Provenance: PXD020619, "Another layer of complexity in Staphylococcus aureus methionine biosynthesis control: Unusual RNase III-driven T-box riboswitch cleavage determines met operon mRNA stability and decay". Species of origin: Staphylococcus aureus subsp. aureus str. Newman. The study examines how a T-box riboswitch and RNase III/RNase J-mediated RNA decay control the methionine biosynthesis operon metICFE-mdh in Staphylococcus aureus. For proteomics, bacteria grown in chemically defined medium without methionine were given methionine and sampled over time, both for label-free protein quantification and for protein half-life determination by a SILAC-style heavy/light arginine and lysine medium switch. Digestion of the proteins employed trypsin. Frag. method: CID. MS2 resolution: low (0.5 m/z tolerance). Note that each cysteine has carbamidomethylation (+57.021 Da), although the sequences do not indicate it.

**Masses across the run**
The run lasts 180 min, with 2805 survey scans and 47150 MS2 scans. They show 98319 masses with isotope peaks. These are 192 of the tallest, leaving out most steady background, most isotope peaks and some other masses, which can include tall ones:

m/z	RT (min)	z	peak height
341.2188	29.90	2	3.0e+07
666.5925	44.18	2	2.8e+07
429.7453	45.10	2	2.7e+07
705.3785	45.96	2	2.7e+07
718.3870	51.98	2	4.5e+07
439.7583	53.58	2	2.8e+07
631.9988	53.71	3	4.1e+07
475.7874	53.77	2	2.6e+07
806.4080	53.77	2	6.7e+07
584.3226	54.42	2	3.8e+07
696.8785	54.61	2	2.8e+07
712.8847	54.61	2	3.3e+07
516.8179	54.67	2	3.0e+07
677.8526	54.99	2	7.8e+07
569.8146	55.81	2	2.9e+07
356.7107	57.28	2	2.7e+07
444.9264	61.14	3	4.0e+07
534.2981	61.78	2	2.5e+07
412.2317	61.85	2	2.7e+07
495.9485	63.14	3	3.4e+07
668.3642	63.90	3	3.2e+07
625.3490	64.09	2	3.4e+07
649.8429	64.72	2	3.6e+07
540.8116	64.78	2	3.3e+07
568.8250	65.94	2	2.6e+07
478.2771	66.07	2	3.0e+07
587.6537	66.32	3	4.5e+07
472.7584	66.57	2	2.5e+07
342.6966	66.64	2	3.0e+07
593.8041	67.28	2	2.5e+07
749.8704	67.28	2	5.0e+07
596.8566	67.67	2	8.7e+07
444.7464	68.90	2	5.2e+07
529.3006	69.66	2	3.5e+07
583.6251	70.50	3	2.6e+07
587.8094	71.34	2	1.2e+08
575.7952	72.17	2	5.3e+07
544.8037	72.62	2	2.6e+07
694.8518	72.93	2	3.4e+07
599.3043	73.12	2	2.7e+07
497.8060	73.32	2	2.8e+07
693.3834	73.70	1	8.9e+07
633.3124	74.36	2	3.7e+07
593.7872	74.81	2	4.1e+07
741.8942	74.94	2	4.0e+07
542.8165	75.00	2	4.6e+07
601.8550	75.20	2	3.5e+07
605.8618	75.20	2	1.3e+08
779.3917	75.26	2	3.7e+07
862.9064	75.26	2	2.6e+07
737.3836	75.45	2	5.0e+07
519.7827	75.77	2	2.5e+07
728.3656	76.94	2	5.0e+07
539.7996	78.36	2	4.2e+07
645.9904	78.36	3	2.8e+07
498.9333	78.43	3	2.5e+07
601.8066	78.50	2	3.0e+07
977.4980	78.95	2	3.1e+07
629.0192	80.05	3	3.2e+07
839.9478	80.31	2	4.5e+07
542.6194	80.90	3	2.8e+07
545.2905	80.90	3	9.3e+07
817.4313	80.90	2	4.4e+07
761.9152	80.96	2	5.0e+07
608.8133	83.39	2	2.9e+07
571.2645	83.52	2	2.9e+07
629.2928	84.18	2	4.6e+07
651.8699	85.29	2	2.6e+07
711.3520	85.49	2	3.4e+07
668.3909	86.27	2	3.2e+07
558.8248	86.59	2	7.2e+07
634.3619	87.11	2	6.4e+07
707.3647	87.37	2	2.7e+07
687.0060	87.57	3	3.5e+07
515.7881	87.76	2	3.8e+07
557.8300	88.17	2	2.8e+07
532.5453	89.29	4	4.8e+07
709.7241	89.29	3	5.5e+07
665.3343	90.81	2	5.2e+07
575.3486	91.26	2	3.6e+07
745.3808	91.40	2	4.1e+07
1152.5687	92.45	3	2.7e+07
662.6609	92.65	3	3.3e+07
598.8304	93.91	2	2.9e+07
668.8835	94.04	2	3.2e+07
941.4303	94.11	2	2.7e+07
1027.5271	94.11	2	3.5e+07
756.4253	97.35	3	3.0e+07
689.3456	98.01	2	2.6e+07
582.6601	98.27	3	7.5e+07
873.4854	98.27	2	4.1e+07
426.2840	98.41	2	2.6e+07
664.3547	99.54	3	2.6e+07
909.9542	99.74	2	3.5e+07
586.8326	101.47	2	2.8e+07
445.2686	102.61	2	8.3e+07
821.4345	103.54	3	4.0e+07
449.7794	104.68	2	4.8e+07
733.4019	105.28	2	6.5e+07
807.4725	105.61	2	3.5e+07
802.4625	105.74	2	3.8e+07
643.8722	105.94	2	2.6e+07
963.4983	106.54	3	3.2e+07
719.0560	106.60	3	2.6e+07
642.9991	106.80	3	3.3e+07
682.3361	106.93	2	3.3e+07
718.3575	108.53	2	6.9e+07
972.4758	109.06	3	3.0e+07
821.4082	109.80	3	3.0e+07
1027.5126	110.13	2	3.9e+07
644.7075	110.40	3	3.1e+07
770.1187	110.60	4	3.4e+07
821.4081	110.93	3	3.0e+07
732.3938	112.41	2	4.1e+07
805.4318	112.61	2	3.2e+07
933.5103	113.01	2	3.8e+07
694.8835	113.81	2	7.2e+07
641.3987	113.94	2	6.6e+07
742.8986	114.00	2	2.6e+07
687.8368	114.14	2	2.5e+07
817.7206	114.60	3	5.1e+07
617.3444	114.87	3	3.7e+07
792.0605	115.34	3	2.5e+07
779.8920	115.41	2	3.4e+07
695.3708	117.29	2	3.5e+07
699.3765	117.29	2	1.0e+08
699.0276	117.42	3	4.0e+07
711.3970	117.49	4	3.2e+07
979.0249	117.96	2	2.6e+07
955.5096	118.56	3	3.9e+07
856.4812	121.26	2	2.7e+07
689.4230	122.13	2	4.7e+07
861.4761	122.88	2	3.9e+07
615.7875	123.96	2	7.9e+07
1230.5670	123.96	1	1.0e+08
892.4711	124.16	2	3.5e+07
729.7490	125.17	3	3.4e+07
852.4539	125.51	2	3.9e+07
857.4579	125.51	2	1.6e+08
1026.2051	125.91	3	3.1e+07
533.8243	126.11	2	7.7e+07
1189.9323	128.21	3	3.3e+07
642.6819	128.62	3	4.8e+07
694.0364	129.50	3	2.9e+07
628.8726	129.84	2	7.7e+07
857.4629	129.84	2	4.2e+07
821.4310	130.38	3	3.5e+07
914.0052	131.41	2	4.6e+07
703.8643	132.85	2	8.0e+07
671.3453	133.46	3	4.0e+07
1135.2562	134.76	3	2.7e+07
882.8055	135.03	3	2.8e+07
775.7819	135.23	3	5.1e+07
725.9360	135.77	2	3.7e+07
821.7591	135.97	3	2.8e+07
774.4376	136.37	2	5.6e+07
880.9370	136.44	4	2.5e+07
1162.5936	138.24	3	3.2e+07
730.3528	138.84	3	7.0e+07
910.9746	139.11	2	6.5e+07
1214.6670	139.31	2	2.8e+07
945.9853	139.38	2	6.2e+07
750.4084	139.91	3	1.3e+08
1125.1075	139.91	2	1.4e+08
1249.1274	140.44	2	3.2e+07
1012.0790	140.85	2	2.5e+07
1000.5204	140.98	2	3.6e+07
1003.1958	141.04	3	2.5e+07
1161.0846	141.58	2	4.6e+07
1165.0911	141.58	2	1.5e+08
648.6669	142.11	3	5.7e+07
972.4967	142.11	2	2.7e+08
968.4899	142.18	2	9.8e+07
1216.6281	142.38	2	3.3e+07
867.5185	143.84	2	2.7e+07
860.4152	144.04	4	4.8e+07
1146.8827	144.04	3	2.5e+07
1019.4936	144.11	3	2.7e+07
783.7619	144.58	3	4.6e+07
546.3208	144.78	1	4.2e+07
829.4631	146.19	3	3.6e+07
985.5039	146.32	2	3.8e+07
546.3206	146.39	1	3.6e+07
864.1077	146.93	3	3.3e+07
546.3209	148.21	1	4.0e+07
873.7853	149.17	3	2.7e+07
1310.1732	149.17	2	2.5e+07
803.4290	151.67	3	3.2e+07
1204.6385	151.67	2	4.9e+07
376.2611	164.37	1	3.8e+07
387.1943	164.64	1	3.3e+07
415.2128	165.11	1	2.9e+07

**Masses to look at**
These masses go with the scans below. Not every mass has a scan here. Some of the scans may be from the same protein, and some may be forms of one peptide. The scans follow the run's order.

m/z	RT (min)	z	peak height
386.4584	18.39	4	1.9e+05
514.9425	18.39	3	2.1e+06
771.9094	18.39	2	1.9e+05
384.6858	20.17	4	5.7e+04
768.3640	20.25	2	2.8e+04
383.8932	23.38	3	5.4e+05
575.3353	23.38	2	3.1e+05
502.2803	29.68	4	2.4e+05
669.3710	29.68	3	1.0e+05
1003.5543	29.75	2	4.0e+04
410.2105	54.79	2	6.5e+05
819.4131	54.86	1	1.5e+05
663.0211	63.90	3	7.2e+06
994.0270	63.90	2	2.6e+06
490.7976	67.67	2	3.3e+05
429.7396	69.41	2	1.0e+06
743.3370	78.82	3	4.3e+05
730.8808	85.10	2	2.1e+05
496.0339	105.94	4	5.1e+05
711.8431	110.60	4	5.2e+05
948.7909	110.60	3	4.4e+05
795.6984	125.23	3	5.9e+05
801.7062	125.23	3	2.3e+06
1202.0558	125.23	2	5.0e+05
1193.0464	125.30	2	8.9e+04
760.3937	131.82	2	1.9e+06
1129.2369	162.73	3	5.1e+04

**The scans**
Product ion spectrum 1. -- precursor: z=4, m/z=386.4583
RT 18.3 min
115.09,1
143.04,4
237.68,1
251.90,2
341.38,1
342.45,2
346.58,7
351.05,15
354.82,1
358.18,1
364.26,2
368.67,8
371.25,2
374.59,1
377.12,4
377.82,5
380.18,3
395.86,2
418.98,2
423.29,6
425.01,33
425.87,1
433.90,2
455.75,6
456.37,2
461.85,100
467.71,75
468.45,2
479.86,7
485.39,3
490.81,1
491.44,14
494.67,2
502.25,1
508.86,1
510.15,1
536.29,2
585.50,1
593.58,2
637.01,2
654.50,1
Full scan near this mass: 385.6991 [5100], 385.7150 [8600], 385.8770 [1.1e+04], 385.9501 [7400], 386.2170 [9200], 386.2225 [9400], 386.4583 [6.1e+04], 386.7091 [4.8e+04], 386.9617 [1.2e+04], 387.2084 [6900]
Peak labels:
- 371.25: y3 +ADR(+10.01)
- 423.29: y7^2+
- 479.86: y8^2+ +I
- 593.58: y10^2+ +NL
- 637.01: y11^2+ +S
- 425.01: y11^3+
- 467.71: y12^3+ +Q
- 491.44: y13^3+ +A
- 143.04: b2 +AA
- 461.85: b9^2+
Rank 1: AAQSNLIHSNK(+8.01)ADR(+10.01) (almost certain, 99%)
From: Small ribosomal subunit protein bS20 (rpsT, A6QHC8)

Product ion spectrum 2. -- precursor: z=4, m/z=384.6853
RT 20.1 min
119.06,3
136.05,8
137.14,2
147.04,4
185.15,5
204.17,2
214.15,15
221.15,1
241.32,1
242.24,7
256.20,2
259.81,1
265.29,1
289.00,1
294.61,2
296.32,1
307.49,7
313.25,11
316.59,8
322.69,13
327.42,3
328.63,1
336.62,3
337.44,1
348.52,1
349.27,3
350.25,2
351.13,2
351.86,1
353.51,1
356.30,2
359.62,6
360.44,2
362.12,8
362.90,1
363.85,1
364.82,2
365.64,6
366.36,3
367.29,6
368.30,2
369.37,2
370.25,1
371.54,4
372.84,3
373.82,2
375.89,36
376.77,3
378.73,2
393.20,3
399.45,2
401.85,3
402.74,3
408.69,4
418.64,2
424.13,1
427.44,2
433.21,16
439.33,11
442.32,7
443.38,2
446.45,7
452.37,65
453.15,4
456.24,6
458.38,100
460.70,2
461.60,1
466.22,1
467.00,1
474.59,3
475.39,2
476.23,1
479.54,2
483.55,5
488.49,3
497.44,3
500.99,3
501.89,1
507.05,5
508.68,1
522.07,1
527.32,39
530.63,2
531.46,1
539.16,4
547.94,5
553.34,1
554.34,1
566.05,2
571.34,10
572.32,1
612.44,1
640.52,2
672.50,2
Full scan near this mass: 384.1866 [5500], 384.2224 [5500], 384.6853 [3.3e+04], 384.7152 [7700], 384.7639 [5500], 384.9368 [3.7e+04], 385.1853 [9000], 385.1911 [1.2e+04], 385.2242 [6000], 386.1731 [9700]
Peak labels:
- 185.15: y1 +R(+10.01)
- 313.25: y2 +Q
- 442.32: y3 +E
- 571.34: y4 +E
- 497.44: y8^2+
- 439.33: y11^3+ +GQH
- 458.38: y12^3+ +G
- 375.89: b7^2+
- 433.21: b8^2+ +L
- 322.69: b9^3+ +T
- 136.05: Imm-Y
- 443.38: y3 isotope
- 572.32: y4 isotope
Rank 1: YGGQHAHLTEEQR(+10.01) (almost certain, 99%)
From: Glutamate--tRNA ligase (gltX, A6QEI0)

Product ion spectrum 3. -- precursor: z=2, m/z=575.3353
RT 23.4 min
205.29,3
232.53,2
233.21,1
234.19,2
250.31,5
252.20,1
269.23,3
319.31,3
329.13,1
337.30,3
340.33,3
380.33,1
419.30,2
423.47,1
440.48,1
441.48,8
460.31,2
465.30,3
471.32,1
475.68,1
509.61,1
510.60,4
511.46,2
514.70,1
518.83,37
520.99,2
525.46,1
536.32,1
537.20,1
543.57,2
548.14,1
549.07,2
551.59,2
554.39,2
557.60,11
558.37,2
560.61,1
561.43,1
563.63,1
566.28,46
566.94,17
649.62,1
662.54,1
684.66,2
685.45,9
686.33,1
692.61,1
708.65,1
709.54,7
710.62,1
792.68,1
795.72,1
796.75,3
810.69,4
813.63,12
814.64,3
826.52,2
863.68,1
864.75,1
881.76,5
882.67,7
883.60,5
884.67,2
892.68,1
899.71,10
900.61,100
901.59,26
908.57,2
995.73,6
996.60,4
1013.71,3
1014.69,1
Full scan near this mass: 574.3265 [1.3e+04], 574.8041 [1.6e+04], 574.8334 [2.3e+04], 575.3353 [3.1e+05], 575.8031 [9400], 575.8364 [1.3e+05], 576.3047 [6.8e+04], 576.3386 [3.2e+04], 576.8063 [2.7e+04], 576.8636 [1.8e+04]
Peak labels:
- 269.23: y2 +NK(+8.01)
- 340.33: y3 +A
- 441.48: y4 +T
- 685.45: y6 +LM
- 813.63: y7 +Q
- 900.61: y8 +S
- 518.83: y9^2+ +K(+8.01)
- 250.31: b2 +IK(+8.01)
- 337.30: b3 +S
- 465.30: b4 +Q
- 709.54: b6 +LM
- 810.69: b7 +T
- 881.76: b8 +A
- 995.73: b9 +N
- 882.67: y8-H2O
- 319.31: b3-H2O
- 566.28: precursor-H2O^2+
- 686.33: y6 isotope
- 710.62: b6 isotope
- 814.64: y7 isotope
- 901.59: y8 isotope
- 996.60: b9 isotope
Rank 1: IK(+8.01)SQLMTANK(+8.01) (almost certain, 99%)
From: Small ribosomal subunit protein bS20 (rpsT, A6QHC8)

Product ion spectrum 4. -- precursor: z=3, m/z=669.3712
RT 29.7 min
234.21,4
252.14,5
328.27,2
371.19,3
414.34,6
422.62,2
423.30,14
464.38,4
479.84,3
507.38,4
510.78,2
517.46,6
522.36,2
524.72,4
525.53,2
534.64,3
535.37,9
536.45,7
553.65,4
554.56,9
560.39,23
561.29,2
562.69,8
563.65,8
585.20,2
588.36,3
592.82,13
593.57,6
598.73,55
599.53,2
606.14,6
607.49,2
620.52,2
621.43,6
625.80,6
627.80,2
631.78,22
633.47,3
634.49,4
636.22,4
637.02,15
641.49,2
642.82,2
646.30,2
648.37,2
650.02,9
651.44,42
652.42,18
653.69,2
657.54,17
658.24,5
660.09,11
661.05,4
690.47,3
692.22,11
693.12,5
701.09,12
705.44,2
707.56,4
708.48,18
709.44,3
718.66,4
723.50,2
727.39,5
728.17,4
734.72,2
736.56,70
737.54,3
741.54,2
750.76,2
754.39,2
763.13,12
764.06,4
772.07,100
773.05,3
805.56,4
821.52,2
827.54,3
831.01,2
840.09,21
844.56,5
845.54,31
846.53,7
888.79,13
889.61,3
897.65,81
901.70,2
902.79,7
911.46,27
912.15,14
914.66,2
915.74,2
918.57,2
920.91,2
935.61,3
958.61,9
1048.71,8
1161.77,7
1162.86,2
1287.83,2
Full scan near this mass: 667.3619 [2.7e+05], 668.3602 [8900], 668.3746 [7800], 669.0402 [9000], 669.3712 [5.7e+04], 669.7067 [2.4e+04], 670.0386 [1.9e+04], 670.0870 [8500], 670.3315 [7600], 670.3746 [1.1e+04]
Compared with scan 1, the neutral mass is about 463.29 Da heavier. Shared peaks include scan 1's y3, y7^2+, y10^2+ and y11^2+.
Peak labels:
- 371.19: y3 +ADR(+10.01)
- 507.38: y4 +K(+8.01)
- 621.43: y5 +N
- 708.48: y6 +S
- 845.54: y7 +H
- 423.30: y7^2+
- 958.61: y8 +I
- 593.57: y10^2+ +NL
- 637.02: y11^2+ +S
- 701.09: y12^2+ +Q
- 736.56: y13^2+ +A
- 772.07: y14^2+ +A
- 840.09: y15^2+ +K(+8.01)
- 560.39: y15^3+
- 897.65: y16^2+ +D
- 598.73: y16^3+
- 631.78: y17^3+ +V
- 328.27: b3 +LVD
- 464.38: b4 +K(+8.01)
- 535.37: b5 +A
- 821.52: b8 +AQS
- 935.61: b9 +N
- 1048.71: b10 +L
- 1161.77: b11 +I
- 650.02: b12^2+ +H
- 911.46: b17^2+
- 690.47: y6-H2O
- 827.54: y7-H2O
- 692.22: y12-H2O^2+
- 763.13: y14-H2O^2+
- 888.79: y16-H2O^2+
- 709.44: y6 isotope
- 846.53: y7 isotope
- 1162.86: b11 isotope
Rank 1: LVDK(+8.01)AAQSNLIHSNK(+8.01)ADR(+10.01) (almost certain, 99%)
From: Small ribosomal subunit protein bS20 (rpsT, A6QHC8)

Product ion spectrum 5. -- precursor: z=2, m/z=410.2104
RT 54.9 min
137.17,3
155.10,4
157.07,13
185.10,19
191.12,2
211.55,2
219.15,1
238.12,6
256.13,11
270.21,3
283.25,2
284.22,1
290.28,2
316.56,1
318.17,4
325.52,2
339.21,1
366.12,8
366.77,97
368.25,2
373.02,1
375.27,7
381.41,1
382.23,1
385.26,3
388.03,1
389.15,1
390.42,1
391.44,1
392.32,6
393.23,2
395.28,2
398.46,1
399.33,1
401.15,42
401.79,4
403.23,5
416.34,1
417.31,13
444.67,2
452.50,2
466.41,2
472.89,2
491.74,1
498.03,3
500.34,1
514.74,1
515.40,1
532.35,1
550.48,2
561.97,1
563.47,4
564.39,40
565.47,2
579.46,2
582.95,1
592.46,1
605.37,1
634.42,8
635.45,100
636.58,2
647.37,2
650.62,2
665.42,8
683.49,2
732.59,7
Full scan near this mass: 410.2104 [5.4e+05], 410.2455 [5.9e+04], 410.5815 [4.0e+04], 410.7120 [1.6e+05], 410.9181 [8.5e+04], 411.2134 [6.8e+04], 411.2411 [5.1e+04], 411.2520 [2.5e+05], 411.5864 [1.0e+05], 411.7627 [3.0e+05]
Peak labels:
- 155.10: y1 +K(+8.01)
- 270.21: y2 +D
- 417.31: y3 +F
- 564.39: y4 +F
- 635.45: y5 +A
- 318.17: y5^2+
- 732.59: y6 +P
- 366.77: y6^2+
- 185.10: b2 +SP
- 256.13: b3 +A
- 403.23: b4 +F
- 550.48: b5 +F
- 665.42: b6 +D
- 137.17: y1-H2O
- 238.12: b3-H2O
- 385.26: b4-H2O
- 157.07: a2
- 375.27: a4
- 401.15: precursor-H2O^2+
- 565.47: y4 isotope
- 636.58: y5 isotope
Rank 1: SPAFFDK(+8.01) (almost certain, 99%)
From: Glutamate--tRNA ligase (gltX, A6QEI0)

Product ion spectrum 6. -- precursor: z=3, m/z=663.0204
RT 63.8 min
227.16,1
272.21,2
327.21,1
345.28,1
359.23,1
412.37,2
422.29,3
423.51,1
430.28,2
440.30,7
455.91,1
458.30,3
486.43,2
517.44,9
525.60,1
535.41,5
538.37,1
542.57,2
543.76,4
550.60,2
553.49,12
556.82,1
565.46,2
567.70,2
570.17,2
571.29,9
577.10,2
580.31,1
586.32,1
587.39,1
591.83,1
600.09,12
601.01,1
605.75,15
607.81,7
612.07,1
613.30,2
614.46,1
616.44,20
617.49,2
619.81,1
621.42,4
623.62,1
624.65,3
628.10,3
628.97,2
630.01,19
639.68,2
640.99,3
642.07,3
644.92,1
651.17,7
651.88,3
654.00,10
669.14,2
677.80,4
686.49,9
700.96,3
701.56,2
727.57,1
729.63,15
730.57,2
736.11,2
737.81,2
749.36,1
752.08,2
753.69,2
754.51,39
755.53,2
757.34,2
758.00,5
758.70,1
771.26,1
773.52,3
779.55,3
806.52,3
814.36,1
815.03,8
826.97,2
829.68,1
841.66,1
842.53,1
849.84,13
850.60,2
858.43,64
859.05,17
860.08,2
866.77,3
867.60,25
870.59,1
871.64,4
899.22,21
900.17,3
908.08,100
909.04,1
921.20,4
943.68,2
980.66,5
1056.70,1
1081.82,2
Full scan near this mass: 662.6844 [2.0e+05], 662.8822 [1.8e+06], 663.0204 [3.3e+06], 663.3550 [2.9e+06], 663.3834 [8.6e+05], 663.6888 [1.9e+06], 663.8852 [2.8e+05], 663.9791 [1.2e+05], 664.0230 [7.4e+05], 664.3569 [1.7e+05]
Peak labels:
- 430.28: y4
- 517.44: y5 +S
- 616.44: y6 +V
- 729.63: y7 +L
- 700.96: y13^2+
- 758.00: y14^2+ +N
- 815.03: y15^2+ +N
- 908.08: y17^2+ +VS
- 605.75: y17^3+
- 272.21: b3 +TAV
- 773.52: b8
- 565.46: b11^2+ +NKN
- 630.01: b12^2+ +E
- 686.49: b13^2+ +L
- 779.55: b15^2+ +VS
- 871.64: b17^2+ +LA
- 921.20: b18^2+ +V
- 899.22: y17-H2O^2+
- 849.84: y16-H2O^2+ or y16-NH3^2+
- 858.43: y8 or y16^2+
- 617.49: y6 isotope
- 730.57: y7 isotope
Rank 1: TAVSNNADNKNELVSLAVK (almost certain, 99%)
From: Small ribosomal subunit protein bS20 (rpsT, A6QHC8)

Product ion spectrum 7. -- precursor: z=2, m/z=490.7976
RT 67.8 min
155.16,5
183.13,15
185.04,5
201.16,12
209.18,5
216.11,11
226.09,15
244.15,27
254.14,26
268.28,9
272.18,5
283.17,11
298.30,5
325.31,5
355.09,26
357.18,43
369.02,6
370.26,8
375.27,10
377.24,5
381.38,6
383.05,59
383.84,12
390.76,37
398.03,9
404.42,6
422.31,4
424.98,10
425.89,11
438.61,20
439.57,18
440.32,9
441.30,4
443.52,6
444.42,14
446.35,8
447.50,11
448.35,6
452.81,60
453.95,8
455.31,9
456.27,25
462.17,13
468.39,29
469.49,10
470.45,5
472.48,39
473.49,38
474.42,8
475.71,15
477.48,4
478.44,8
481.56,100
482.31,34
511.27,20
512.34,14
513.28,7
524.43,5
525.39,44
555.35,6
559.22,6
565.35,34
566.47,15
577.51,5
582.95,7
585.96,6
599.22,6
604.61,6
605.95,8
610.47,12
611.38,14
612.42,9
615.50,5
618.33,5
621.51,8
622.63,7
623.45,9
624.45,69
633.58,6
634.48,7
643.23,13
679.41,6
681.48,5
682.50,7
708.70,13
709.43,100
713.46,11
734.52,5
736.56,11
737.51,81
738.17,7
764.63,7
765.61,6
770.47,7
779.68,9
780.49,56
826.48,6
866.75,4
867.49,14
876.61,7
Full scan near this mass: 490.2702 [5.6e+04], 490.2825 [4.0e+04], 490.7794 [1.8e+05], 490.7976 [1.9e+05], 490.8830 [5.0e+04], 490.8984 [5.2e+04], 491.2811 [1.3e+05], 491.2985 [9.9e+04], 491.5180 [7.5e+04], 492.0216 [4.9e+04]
Peak labels:
- 155.16: y1 +K(+8.01)
- 254.14: y2 +V
- 325.31: y3 +A
- 525.39: y5 +SL
- 624.45: y6 +V
- 737.51: y7 +L
- 244.15: b2 +NE
- 357.18: b3 +L
- 456.27: b4 +V
- 826.48: b8
- 226.09: b2-H2O
- 709.43: b7-H2O
- 216.11: a2
- 481.56: precursor-H2O^2+
Rank 1: NELVSLAVK(+8.01) (almost certain, 99%)
From: Small ribosomal subunit protein bS20 (rpsT, A6QHC8)

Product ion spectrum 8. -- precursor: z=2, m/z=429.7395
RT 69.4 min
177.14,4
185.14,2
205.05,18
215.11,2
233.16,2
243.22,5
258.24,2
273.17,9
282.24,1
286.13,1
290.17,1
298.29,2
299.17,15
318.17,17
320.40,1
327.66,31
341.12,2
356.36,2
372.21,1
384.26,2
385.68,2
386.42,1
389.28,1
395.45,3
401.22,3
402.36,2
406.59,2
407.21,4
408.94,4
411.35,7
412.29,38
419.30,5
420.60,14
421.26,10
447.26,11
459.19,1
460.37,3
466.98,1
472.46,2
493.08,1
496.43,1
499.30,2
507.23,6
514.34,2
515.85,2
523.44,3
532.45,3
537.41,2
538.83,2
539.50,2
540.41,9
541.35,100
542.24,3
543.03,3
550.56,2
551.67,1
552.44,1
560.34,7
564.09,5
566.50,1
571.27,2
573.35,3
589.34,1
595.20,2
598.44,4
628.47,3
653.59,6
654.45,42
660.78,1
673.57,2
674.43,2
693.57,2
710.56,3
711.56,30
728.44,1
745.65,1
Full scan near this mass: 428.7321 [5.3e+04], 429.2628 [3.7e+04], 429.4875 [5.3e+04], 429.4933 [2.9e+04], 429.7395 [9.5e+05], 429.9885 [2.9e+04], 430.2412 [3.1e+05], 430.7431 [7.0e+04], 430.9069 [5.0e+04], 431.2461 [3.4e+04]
Peak labels:
- 185.14: y1 +R(+10.01)
- 299.17: y2 +N
- 412.29: y3 +L
- 541.35: y4 +E
- 654.45: y5 +I
- 327.66: y5^2+
- 711.56: y6 +G
- 205.05: b2 +FG
- 318.17: b3 +I
- 447.26: b4 +E
- 560.34: b5 +L
- 177.14: a2
- 419.30: a4
- 420.60: precursor-H2O^2+
Rank 1: FGIELNR(+10.01) (almost certain, 99%)
From: UDP-N-acetylenolpyruvoylglucosamine reductase (murB, A6QF47)

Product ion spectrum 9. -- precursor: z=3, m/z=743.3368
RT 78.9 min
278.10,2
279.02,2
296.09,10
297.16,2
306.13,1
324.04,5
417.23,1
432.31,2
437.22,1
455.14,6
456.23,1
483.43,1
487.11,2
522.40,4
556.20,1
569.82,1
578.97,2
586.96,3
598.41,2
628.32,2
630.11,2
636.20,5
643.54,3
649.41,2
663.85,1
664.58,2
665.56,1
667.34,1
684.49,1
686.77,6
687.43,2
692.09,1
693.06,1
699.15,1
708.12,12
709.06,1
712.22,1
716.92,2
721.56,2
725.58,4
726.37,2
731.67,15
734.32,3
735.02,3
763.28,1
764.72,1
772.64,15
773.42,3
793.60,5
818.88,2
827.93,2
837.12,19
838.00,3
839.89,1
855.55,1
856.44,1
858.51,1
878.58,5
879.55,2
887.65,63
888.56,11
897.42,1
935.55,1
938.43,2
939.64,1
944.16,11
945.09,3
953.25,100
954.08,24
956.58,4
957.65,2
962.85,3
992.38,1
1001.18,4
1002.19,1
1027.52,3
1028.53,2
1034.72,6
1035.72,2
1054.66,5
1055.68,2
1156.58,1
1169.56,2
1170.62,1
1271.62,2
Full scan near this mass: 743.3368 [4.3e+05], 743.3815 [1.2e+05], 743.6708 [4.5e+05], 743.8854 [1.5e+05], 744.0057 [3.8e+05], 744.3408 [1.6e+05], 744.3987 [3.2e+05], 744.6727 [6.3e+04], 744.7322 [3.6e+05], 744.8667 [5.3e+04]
Peak labels:
- 522.40: y9^2+
- 586.96: y10^2+ +E
- 643.54: y11^2+ +L
- 708.12: y12^2+ +E
- 772.64: y13^2+ +E
- 837.12: y14^2+ +E
- 887.65: y15^2+ +T
- 953.25: y16^2+ +M
- 1034.72: y17^2+ +Y
- 324.04: b2 +CY
- 455.14: b3 +M
- 1027.52: b17^2+
- 878.58: y15-H2O^2+
- 944.16: y16-H2O^2+
- 296.09: a2
- 456.23: b3 isotope
Rank 1: CYMTEEELEAEREAQIAR (almost certain, 99%)
From: Glutamate--tRNA ligase (gltX, A6QEI0)

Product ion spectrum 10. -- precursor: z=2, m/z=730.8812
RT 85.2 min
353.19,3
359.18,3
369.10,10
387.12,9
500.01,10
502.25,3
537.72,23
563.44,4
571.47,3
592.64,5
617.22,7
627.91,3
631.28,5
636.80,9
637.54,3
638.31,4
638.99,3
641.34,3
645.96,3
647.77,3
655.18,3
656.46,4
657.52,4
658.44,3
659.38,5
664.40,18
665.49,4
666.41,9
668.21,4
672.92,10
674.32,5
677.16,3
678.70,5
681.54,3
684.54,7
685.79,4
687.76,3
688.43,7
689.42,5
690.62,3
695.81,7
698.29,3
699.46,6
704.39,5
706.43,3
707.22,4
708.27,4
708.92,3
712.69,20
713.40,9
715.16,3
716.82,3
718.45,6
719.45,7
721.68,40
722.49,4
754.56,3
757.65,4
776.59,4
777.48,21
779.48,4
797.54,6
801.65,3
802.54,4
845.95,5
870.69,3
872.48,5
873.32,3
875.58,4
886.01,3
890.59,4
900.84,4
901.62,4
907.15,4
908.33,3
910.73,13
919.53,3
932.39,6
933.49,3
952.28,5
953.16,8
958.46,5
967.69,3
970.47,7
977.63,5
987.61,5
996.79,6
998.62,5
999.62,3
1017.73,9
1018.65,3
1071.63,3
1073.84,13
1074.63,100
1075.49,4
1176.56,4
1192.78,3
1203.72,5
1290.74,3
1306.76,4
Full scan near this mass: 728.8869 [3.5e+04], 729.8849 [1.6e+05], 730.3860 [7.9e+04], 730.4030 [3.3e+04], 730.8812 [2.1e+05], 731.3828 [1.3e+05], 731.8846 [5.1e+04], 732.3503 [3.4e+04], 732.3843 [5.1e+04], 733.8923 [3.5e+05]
Peak labels:
- 664.40: y5
- 777.48: y6 +I
- 890.59: y7 +I
- 977.63: y8 +S
- 1074.63: y9 +P
- 537.72: y9^2+
- 1203.72: y10 +E
- 1290.74: y11 +S
- 387.12: b4
- 797.54: b8
- 1306.76: b12
- 636.80: y11-H2O^2+
- 369.10: b4-H2O
- 666.41: b7-H2O
- 779.48: b8-H2O
- 721.68: precursor-H2O^2+
- 665.49: y5 isotope
- 1075.49: y9 isotope
Rank 1: LGSEPSIITNMYK(+8.01) (almost certain, 99%)
From: Probable ergothioneine transporter EgtUBC (NWMN_0691, A0A0H3KF25)

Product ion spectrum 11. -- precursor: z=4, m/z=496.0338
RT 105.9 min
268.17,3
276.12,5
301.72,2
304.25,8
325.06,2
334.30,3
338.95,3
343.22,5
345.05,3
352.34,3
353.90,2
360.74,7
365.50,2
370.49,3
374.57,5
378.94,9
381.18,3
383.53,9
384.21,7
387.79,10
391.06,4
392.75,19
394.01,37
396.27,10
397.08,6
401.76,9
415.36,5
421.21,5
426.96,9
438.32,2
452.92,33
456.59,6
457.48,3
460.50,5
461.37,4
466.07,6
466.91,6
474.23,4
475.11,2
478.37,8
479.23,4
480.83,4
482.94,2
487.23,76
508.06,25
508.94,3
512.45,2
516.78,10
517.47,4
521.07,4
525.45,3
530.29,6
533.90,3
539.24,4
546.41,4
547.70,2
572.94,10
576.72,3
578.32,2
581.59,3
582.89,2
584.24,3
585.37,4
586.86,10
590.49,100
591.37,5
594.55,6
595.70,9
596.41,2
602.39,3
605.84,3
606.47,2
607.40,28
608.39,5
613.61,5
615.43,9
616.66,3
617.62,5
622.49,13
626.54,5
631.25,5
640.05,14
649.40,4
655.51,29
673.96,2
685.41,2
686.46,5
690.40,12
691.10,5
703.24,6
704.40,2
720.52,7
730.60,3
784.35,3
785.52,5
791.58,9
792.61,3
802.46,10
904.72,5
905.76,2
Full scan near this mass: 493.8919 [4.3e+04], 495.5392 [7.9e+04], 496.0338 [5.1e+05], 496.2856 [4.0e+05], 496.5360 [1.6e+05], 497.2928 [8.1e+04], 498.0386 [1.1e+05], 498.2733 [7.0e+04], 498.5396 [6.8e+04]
Peak labels:
- 607.40: y5
- 304.25: y5^2+
- 720.52: y6 +L
- 791.58: y7 +A
- 396.27: y7^2+
- 904.72: y8 +L
- 452.92: y8^2+
- 516.78: y9^2+ +Q
- 590.49: y10^2+ +F
- 394.01: y10^3+
- 640.05: y11^2+ +V
- 690.40: y12^2+ +T
- 602.39: b5
- 802.46: b7 +TV
- 401.76: b7^2+
- 595.70: b10^2+ +FQL
- 586.86: b10-H2O^2+
- 622.49: b11-H2O^2+
- 608.39: y5 isotope
- 792.61: y7 isotope
- 905.76: y8 isotope
Rank 1: QKDTETVFQLALPHLIK (almost certain, 99%)
From: Glutamate--tRNA ligase (gltX, A6QEI0)

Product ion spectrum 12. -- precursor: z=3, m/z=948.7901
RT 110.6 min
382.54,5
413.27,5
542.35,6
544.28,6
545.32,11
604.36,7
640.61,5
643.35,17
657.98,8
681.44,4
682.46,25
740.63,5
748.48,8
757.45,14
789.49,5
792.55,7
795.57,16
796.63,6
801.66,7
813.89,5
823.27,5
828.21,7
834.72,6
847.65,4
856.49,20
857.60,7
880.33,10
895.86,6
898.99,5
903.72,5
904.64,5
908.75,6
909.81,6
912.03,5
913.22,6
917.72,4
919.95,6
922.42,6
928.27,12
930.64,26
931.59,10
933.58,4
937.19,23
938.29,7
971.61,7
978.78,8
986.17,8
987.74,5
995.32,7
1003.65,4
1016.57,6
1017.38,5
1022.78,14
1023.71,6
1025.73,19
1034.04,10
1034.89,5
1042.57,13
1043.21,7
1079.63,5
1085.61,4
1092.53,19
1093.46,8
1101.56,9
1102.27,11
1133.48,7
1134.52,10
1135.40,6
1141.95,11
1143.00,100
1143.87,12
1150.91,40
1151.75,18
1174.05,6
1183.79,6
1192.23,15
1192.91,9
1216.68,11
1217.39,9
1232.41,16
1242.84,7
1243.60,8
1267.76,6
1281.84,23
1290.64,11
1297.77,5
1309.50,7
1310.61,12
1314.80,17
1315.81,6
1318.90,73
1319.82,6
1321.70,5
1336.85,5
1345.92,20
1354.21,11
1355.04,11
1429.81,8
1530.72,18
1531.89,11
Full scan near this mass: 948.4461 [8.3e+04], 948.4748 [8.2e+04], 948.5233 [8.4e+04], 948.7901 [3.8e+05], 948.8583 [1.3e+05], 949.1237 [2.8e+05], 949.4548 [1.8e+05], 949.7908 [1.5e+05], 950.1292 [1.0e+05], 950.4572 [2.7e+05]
Peak labels:
- 545.32: y4
- 682.46: y5 +H
- 795.57: y6 +I
- 908.75: y7 +L
- 1022.78: y8 +N
- 1151.75: y9 +E
- 1314.80: y10 +Y
- 1429.81: y11 +D
- 801.66: y13^2+ +AT
- 995.32: y17^2+
- 1101.56: y19^2+ +NV
- 1216.68: y21^2+ +MV
- 1318.90: y23^2+ +GF
- 1354.21: y24^2+ +A
- 413.27: b4
- 544.28: b5 +M
- 643.35: b6 +V
- 757.45: b7 +N
- 856.49: b8 +V
- 971.61: b9 +D
- 1085.61: b10 +N
- 1243.60: b12 +GT
- 1530.72: b15 +ATD
- 847.65: b16^2+ +Y
- 912.03: b17^2+ +E
- 1025.73: b19^2+ +NL
- 1150.91: b21^2+ +IH
- 1232.41: b22^2+ +Y
- 1281.84: b23^2+ +V
- 657.98: b13^2+ or y10^2+
- 796.63: y6 isotope
- 857.60: b8 isotope
- 1023.71: y8 isotope
- 1315.81: y10 isotope
- 1531.89: b15 isotope
Rank 1: HAGFMVNVDNGTATDYENLIHYVQK(+8.01) (almost certain, 99%)
From: UDP-N-acetylenolpyruvoylglucosamine reductase (murB, A6QF47)

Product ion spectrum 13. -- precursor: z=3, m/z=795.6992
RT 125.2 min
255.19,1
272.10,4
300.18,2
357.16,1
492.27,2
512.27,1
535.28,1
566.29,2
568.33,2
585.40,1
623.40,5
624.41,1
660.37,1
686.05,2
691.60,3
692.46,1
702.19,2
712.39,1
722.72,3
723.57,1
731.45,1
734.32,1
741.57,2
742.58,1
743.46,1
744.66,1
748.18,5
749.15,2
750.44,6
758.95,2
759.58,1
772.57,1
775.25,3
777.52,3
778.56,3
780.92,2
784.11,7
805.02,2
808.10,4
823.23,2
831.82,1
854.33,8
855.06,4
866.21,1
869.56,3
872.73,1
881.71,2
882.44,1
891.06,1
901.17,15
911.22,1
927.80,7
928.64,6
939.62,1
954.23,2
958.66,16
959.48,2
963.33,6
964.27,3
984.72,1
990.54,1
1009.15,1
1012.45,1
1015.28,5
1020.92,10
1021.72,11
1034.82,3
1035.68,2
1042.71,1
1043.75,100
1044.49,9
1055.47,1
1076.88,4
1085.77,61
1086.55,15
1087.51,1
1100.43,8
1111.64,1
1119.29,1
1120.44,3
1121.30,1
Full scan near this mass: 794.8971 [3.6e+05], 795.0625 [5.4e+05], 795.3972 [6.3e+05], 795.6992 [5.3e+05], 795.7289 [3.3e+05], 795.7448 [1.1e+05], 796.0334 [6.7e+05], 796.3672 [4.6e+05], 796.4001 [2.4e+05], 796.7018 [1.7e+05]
Peak labels:
- 492.27: y4
- 750.44: y13^2+
- 808.10: y14^2+ +D
- 901.17: y15^2+ +W
- 958.66: y16^2+ +D
- 1043.75: y18^2+ +GL
- 272.10: a2
Rank 1: WLGLDWDESVDKDNGYGPYR (almost certain, 99%)
From: Glutamate--tRNA ligase (gltX, A6QEI0)

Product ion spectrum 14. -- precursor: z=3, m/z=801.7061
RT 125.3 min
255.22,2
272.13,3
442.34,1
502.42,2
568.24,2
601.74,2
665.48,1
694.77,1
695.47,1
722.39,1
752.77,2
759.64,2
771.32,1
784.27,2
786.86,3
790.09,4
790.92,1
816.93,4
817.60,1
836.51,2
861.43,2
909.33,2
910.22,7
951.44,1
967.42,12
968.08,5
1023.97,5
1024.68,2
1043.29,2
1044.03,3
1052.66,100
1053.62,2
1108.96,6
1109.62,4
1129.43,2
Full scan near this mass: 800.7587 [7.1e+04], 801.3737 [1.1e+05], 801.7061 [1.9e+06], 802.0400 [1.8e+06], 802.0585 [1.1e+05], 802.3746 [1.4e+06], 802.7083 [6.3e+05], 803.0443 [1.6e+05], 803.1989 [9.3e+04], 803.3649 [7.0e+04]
Compared with scan 13, the neutral mass is about 18.02 Da heavier. Shifted by that mass, divided by the ion's charge: that scan's y13^2+ to 759.64, y14^2+ to 816.93, y15^2+ to 910.22, y16^2+ to 967.42, y18^2+ to 1052.66.
Peak labels:
- 836.51: y7
- 759.64: y13^2+
- 816.93: y14^2+ +D
- 910.22: y15^2+ +W
- 967.42: y16^2+ +D
- 1023.97: y17^2+ +L
- 1052.66: y18^2+ +G
- 1108.96: y19^2+ +L
- 272.13: a2
Rank 1: WLGLDWDESVDK(+8.01)DNGYGPYR(+10.01) (almost certain, 99%)
From: Glutamate--tRNA ligase (gltX, A6QEI0)

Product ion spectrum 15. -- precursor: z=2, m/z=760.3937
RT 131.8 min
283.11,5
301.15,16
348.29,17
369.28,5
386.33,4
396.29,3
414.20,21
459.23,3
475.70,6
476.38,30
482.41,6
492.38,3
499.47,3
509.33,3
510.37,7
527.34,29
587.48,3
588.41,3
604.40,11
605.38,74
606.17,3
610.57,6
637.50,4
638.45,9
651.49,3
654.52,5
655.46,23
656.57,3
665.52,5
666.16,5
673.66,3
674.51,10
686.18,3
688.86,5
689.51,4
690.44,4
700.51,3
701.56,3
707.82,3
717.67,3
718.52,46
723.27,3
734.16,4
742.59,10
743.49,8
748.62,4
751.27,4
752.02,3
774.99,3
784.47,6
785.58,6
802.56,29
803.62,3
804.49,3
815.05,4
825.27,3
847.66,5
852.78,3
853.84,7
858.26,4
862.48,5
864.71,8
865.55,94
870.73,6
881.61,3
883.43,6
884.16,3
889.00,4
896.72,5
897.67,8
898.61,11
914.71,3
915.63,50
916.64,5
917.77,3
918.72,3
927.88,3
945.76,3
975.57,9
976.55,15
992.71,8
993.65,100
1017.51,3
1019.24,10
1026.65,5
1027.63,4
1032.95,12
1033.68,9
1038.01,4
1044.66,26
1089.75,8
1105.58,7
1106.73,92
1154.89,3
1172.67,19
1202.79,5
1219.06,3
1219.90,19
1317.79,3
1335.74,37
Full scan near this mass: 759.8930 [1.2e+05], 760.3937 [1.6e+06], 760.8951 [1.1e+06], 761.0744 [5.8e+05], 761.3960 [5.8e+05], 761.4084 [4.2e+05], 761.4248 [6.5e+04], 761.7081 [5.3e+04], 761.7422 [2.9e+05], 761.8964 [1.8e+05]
Peak labels:
- 348.29: y2 +YR(+10.01)
- 476.38: y3 +Q
- 605.38: y4 +E
- 718.52: y5 +I
- 865.55: y6 +F
- 993.65: y7 +Q
- 1106.73: y8 +L
- 1219.90: y9 +I
- 674.51: y10^2+ +Q
- 301.15: b3 +DGQ
- 414.20: b4 +I
- 527.34: b5 +L
- 655.46: b6 +Q
- 802.56: b7 +F
- 915.63: b8 +I
- 1044.66: b9 +E
- 1172.67: b10 +Q
- 1335.74: b11 +Y
- 587.48: y4-H2O
- 588.41: y4-NH3
- 700.51: y5-H2O
- 975.57: y7-H2O
- 976.55: y7-NH3
- 1089.75: y8-NH3
- 1202.79: y9-NH3
- 396.29: b4-H2O
- 509.33: b5-H2O
- 510.37: b5-NH3
- 637.50: b6-H2O
- 638.45: b6-NH3
- 784.47: b7-H2O
- 785.58: b7-NH3
- 897.67: b8-H2O
- 898.61: b8-NH3
- 1026.65: b9-H2O
- 1317.79: b11-H2O
- 386.33: a4
- 499.47: a5
- 656.57: b6 isotope
- 803.62: b7 isotope
- 916.64: b8 isotope
Rank 1: DGQILQFIEQYR(+10.01) (almost certain, 99%)
From: Glutamate--tRNA ligase (gltX, A6QEI0)

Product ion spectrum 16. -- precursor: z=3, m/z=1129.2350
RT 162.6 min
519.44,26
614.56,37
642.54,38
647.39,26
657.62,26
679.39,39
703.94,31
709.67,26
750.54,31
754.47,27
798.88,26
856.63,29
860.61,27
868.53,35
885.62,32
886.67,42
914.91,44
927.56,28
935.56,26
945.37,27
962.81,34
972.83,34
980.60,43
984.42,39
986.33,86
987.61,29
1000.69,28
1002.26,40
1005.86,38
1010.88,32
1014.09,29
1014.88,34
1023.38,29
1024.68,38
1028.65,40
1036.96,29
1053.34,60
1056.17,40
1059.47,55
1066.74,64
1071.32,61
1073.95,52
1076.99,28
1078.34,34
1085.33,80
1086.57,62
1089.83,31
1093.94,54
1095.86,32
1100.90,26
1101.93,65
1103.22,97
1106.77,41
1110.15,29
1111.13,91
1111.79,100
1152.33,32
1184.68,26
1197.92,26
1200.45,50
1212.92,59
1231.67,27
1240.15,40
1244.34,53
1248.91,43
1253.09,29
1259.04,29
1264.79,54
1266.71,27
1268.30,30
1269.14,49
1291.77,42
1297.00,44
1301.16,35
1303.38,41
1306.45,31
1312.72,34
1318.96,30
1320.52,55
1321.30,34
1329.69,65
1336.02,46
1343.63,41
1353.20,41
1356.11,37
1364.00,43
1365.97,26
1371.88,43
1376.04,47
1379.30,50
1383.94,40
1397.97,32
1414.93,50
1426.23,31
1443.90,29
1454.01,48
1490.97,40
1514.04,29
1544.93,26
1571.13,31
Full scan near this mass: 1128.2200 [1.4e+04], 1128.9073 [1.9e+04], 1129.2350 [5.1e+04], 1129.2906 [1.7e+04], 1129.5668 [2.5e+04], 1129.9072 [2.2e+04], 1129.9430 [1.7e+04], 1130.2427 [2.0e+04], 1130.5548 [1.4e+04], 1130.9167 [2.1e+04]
Peak labels: none made
Rank 1: unassigned

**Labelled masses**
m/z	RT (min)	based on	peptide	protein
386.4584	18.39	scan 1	AAQSNLIHSNK(+8.01)ADR(+10.01)	rpsT
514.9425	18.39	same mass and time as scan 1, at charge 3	AAQSNLIHSNK(+8.01)ADR(+10.01)	rpsT
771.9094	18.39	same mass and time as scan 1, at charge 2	AAQSNLIHSNK(+8.01)ADR(+10.01)	rpsT
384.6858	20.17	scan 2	YGGQHAHLTEEQR(+10.01)	gltX
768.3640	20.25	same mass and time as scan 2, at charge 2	YGGQHAHLTEEQR(+10.01)	gltX
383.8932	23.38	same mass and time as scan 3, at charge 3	IK(+8.01)SQLMTANK(+8.01)	rpsT
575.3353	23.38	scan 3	IK(+8.01)SQLMTANK(+8.01)	rpsT
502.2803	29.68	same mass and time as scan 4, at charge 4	LVDK(+8.01)AAQSNLIHSNK(+8.01)ADR(+10.01)	rpsT
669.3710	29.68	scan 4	LVDK(+8.01)AAQSNLIHSNK(+8.01)ADR(+10.01)	rpsT
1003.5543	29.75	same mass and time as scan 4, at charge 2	LVDK(+8.01)AAQSNLIHSNK(+8.01)ADR(+10.01)	rpsT
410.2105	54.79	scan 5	SPAFFDK(+8.01)	gltX
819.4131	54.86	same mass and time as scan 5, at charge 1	SPAFFDK(+8.01)	gltX
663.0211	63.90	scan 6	TAVSNNADNKNELVSLAVK	rpsT
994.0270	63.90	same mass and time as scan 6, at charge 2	TAVSNNADNKNELVSLAVK	rpsT
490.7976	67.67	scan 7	NELVSLAVK(+8.01)	rpsT
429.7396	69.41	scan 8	FGIELNR(+10.01)	murB
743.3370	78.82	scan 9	CYMTEEELEAEREAQIAR	gltX
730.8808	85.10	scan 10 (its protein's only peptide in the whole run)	LGSEPSIITNMYK(+8.01)	Probable ergothioneine transporter EgtUBC (A0A0H3KF25) (rests on one peptide)
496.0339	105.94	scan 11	QKDTETVFQLALPHLIK	gltX
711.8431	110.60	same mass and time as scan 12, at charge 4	HAGFMVNVDNGTATDYENLIHYVQK(+8.01)	murB
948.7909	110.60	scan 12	HAGFMVNVDNGTATDYENLIHYVQK(+8.01)	murB
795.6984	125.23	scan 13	WLGLDWDESVDKDNGYGPYR	gltX
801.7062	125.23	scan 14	WLGLDWDESVDK(+8.01)DNGYGPYR(+10.01)	gltX
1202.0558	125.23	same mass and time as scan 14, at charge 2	WLGLDWDESVDK(+8.01)DNGYGPYR(+10.01)	gltX
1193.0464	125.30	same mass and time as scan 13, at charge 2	WLGLDWDESVDKDNGYGPYR	gltX
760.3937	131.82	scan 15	DGQILQFIEQYR(+10.01)	gltX
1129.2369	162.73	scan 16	no label	-

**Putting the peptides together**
- Scans 1, 3, 4, 6 and 7: 5 peptides of Small ribosomal subunit protein bS20 (rpsT, A6QHC8). These scans cover residues 37-83 of its 83 residues.
- Scans 2, 5, 9, 11, 13, 14 and 15: 6 peptides of Glutamate--tRNA ligase (gltX, A6QEI0). These scans cover residues 65-84, 108-125, 131-143, 257-268, 312-318 and 331-347 of its 484 residues.
- Scans 8 and 12: 2 peptides of UDP-N-acetylenolpyruvoylglucosamine reductase (murB, A6QF47). These scans cover residues 259-283 and 289-295 of its 307 residues.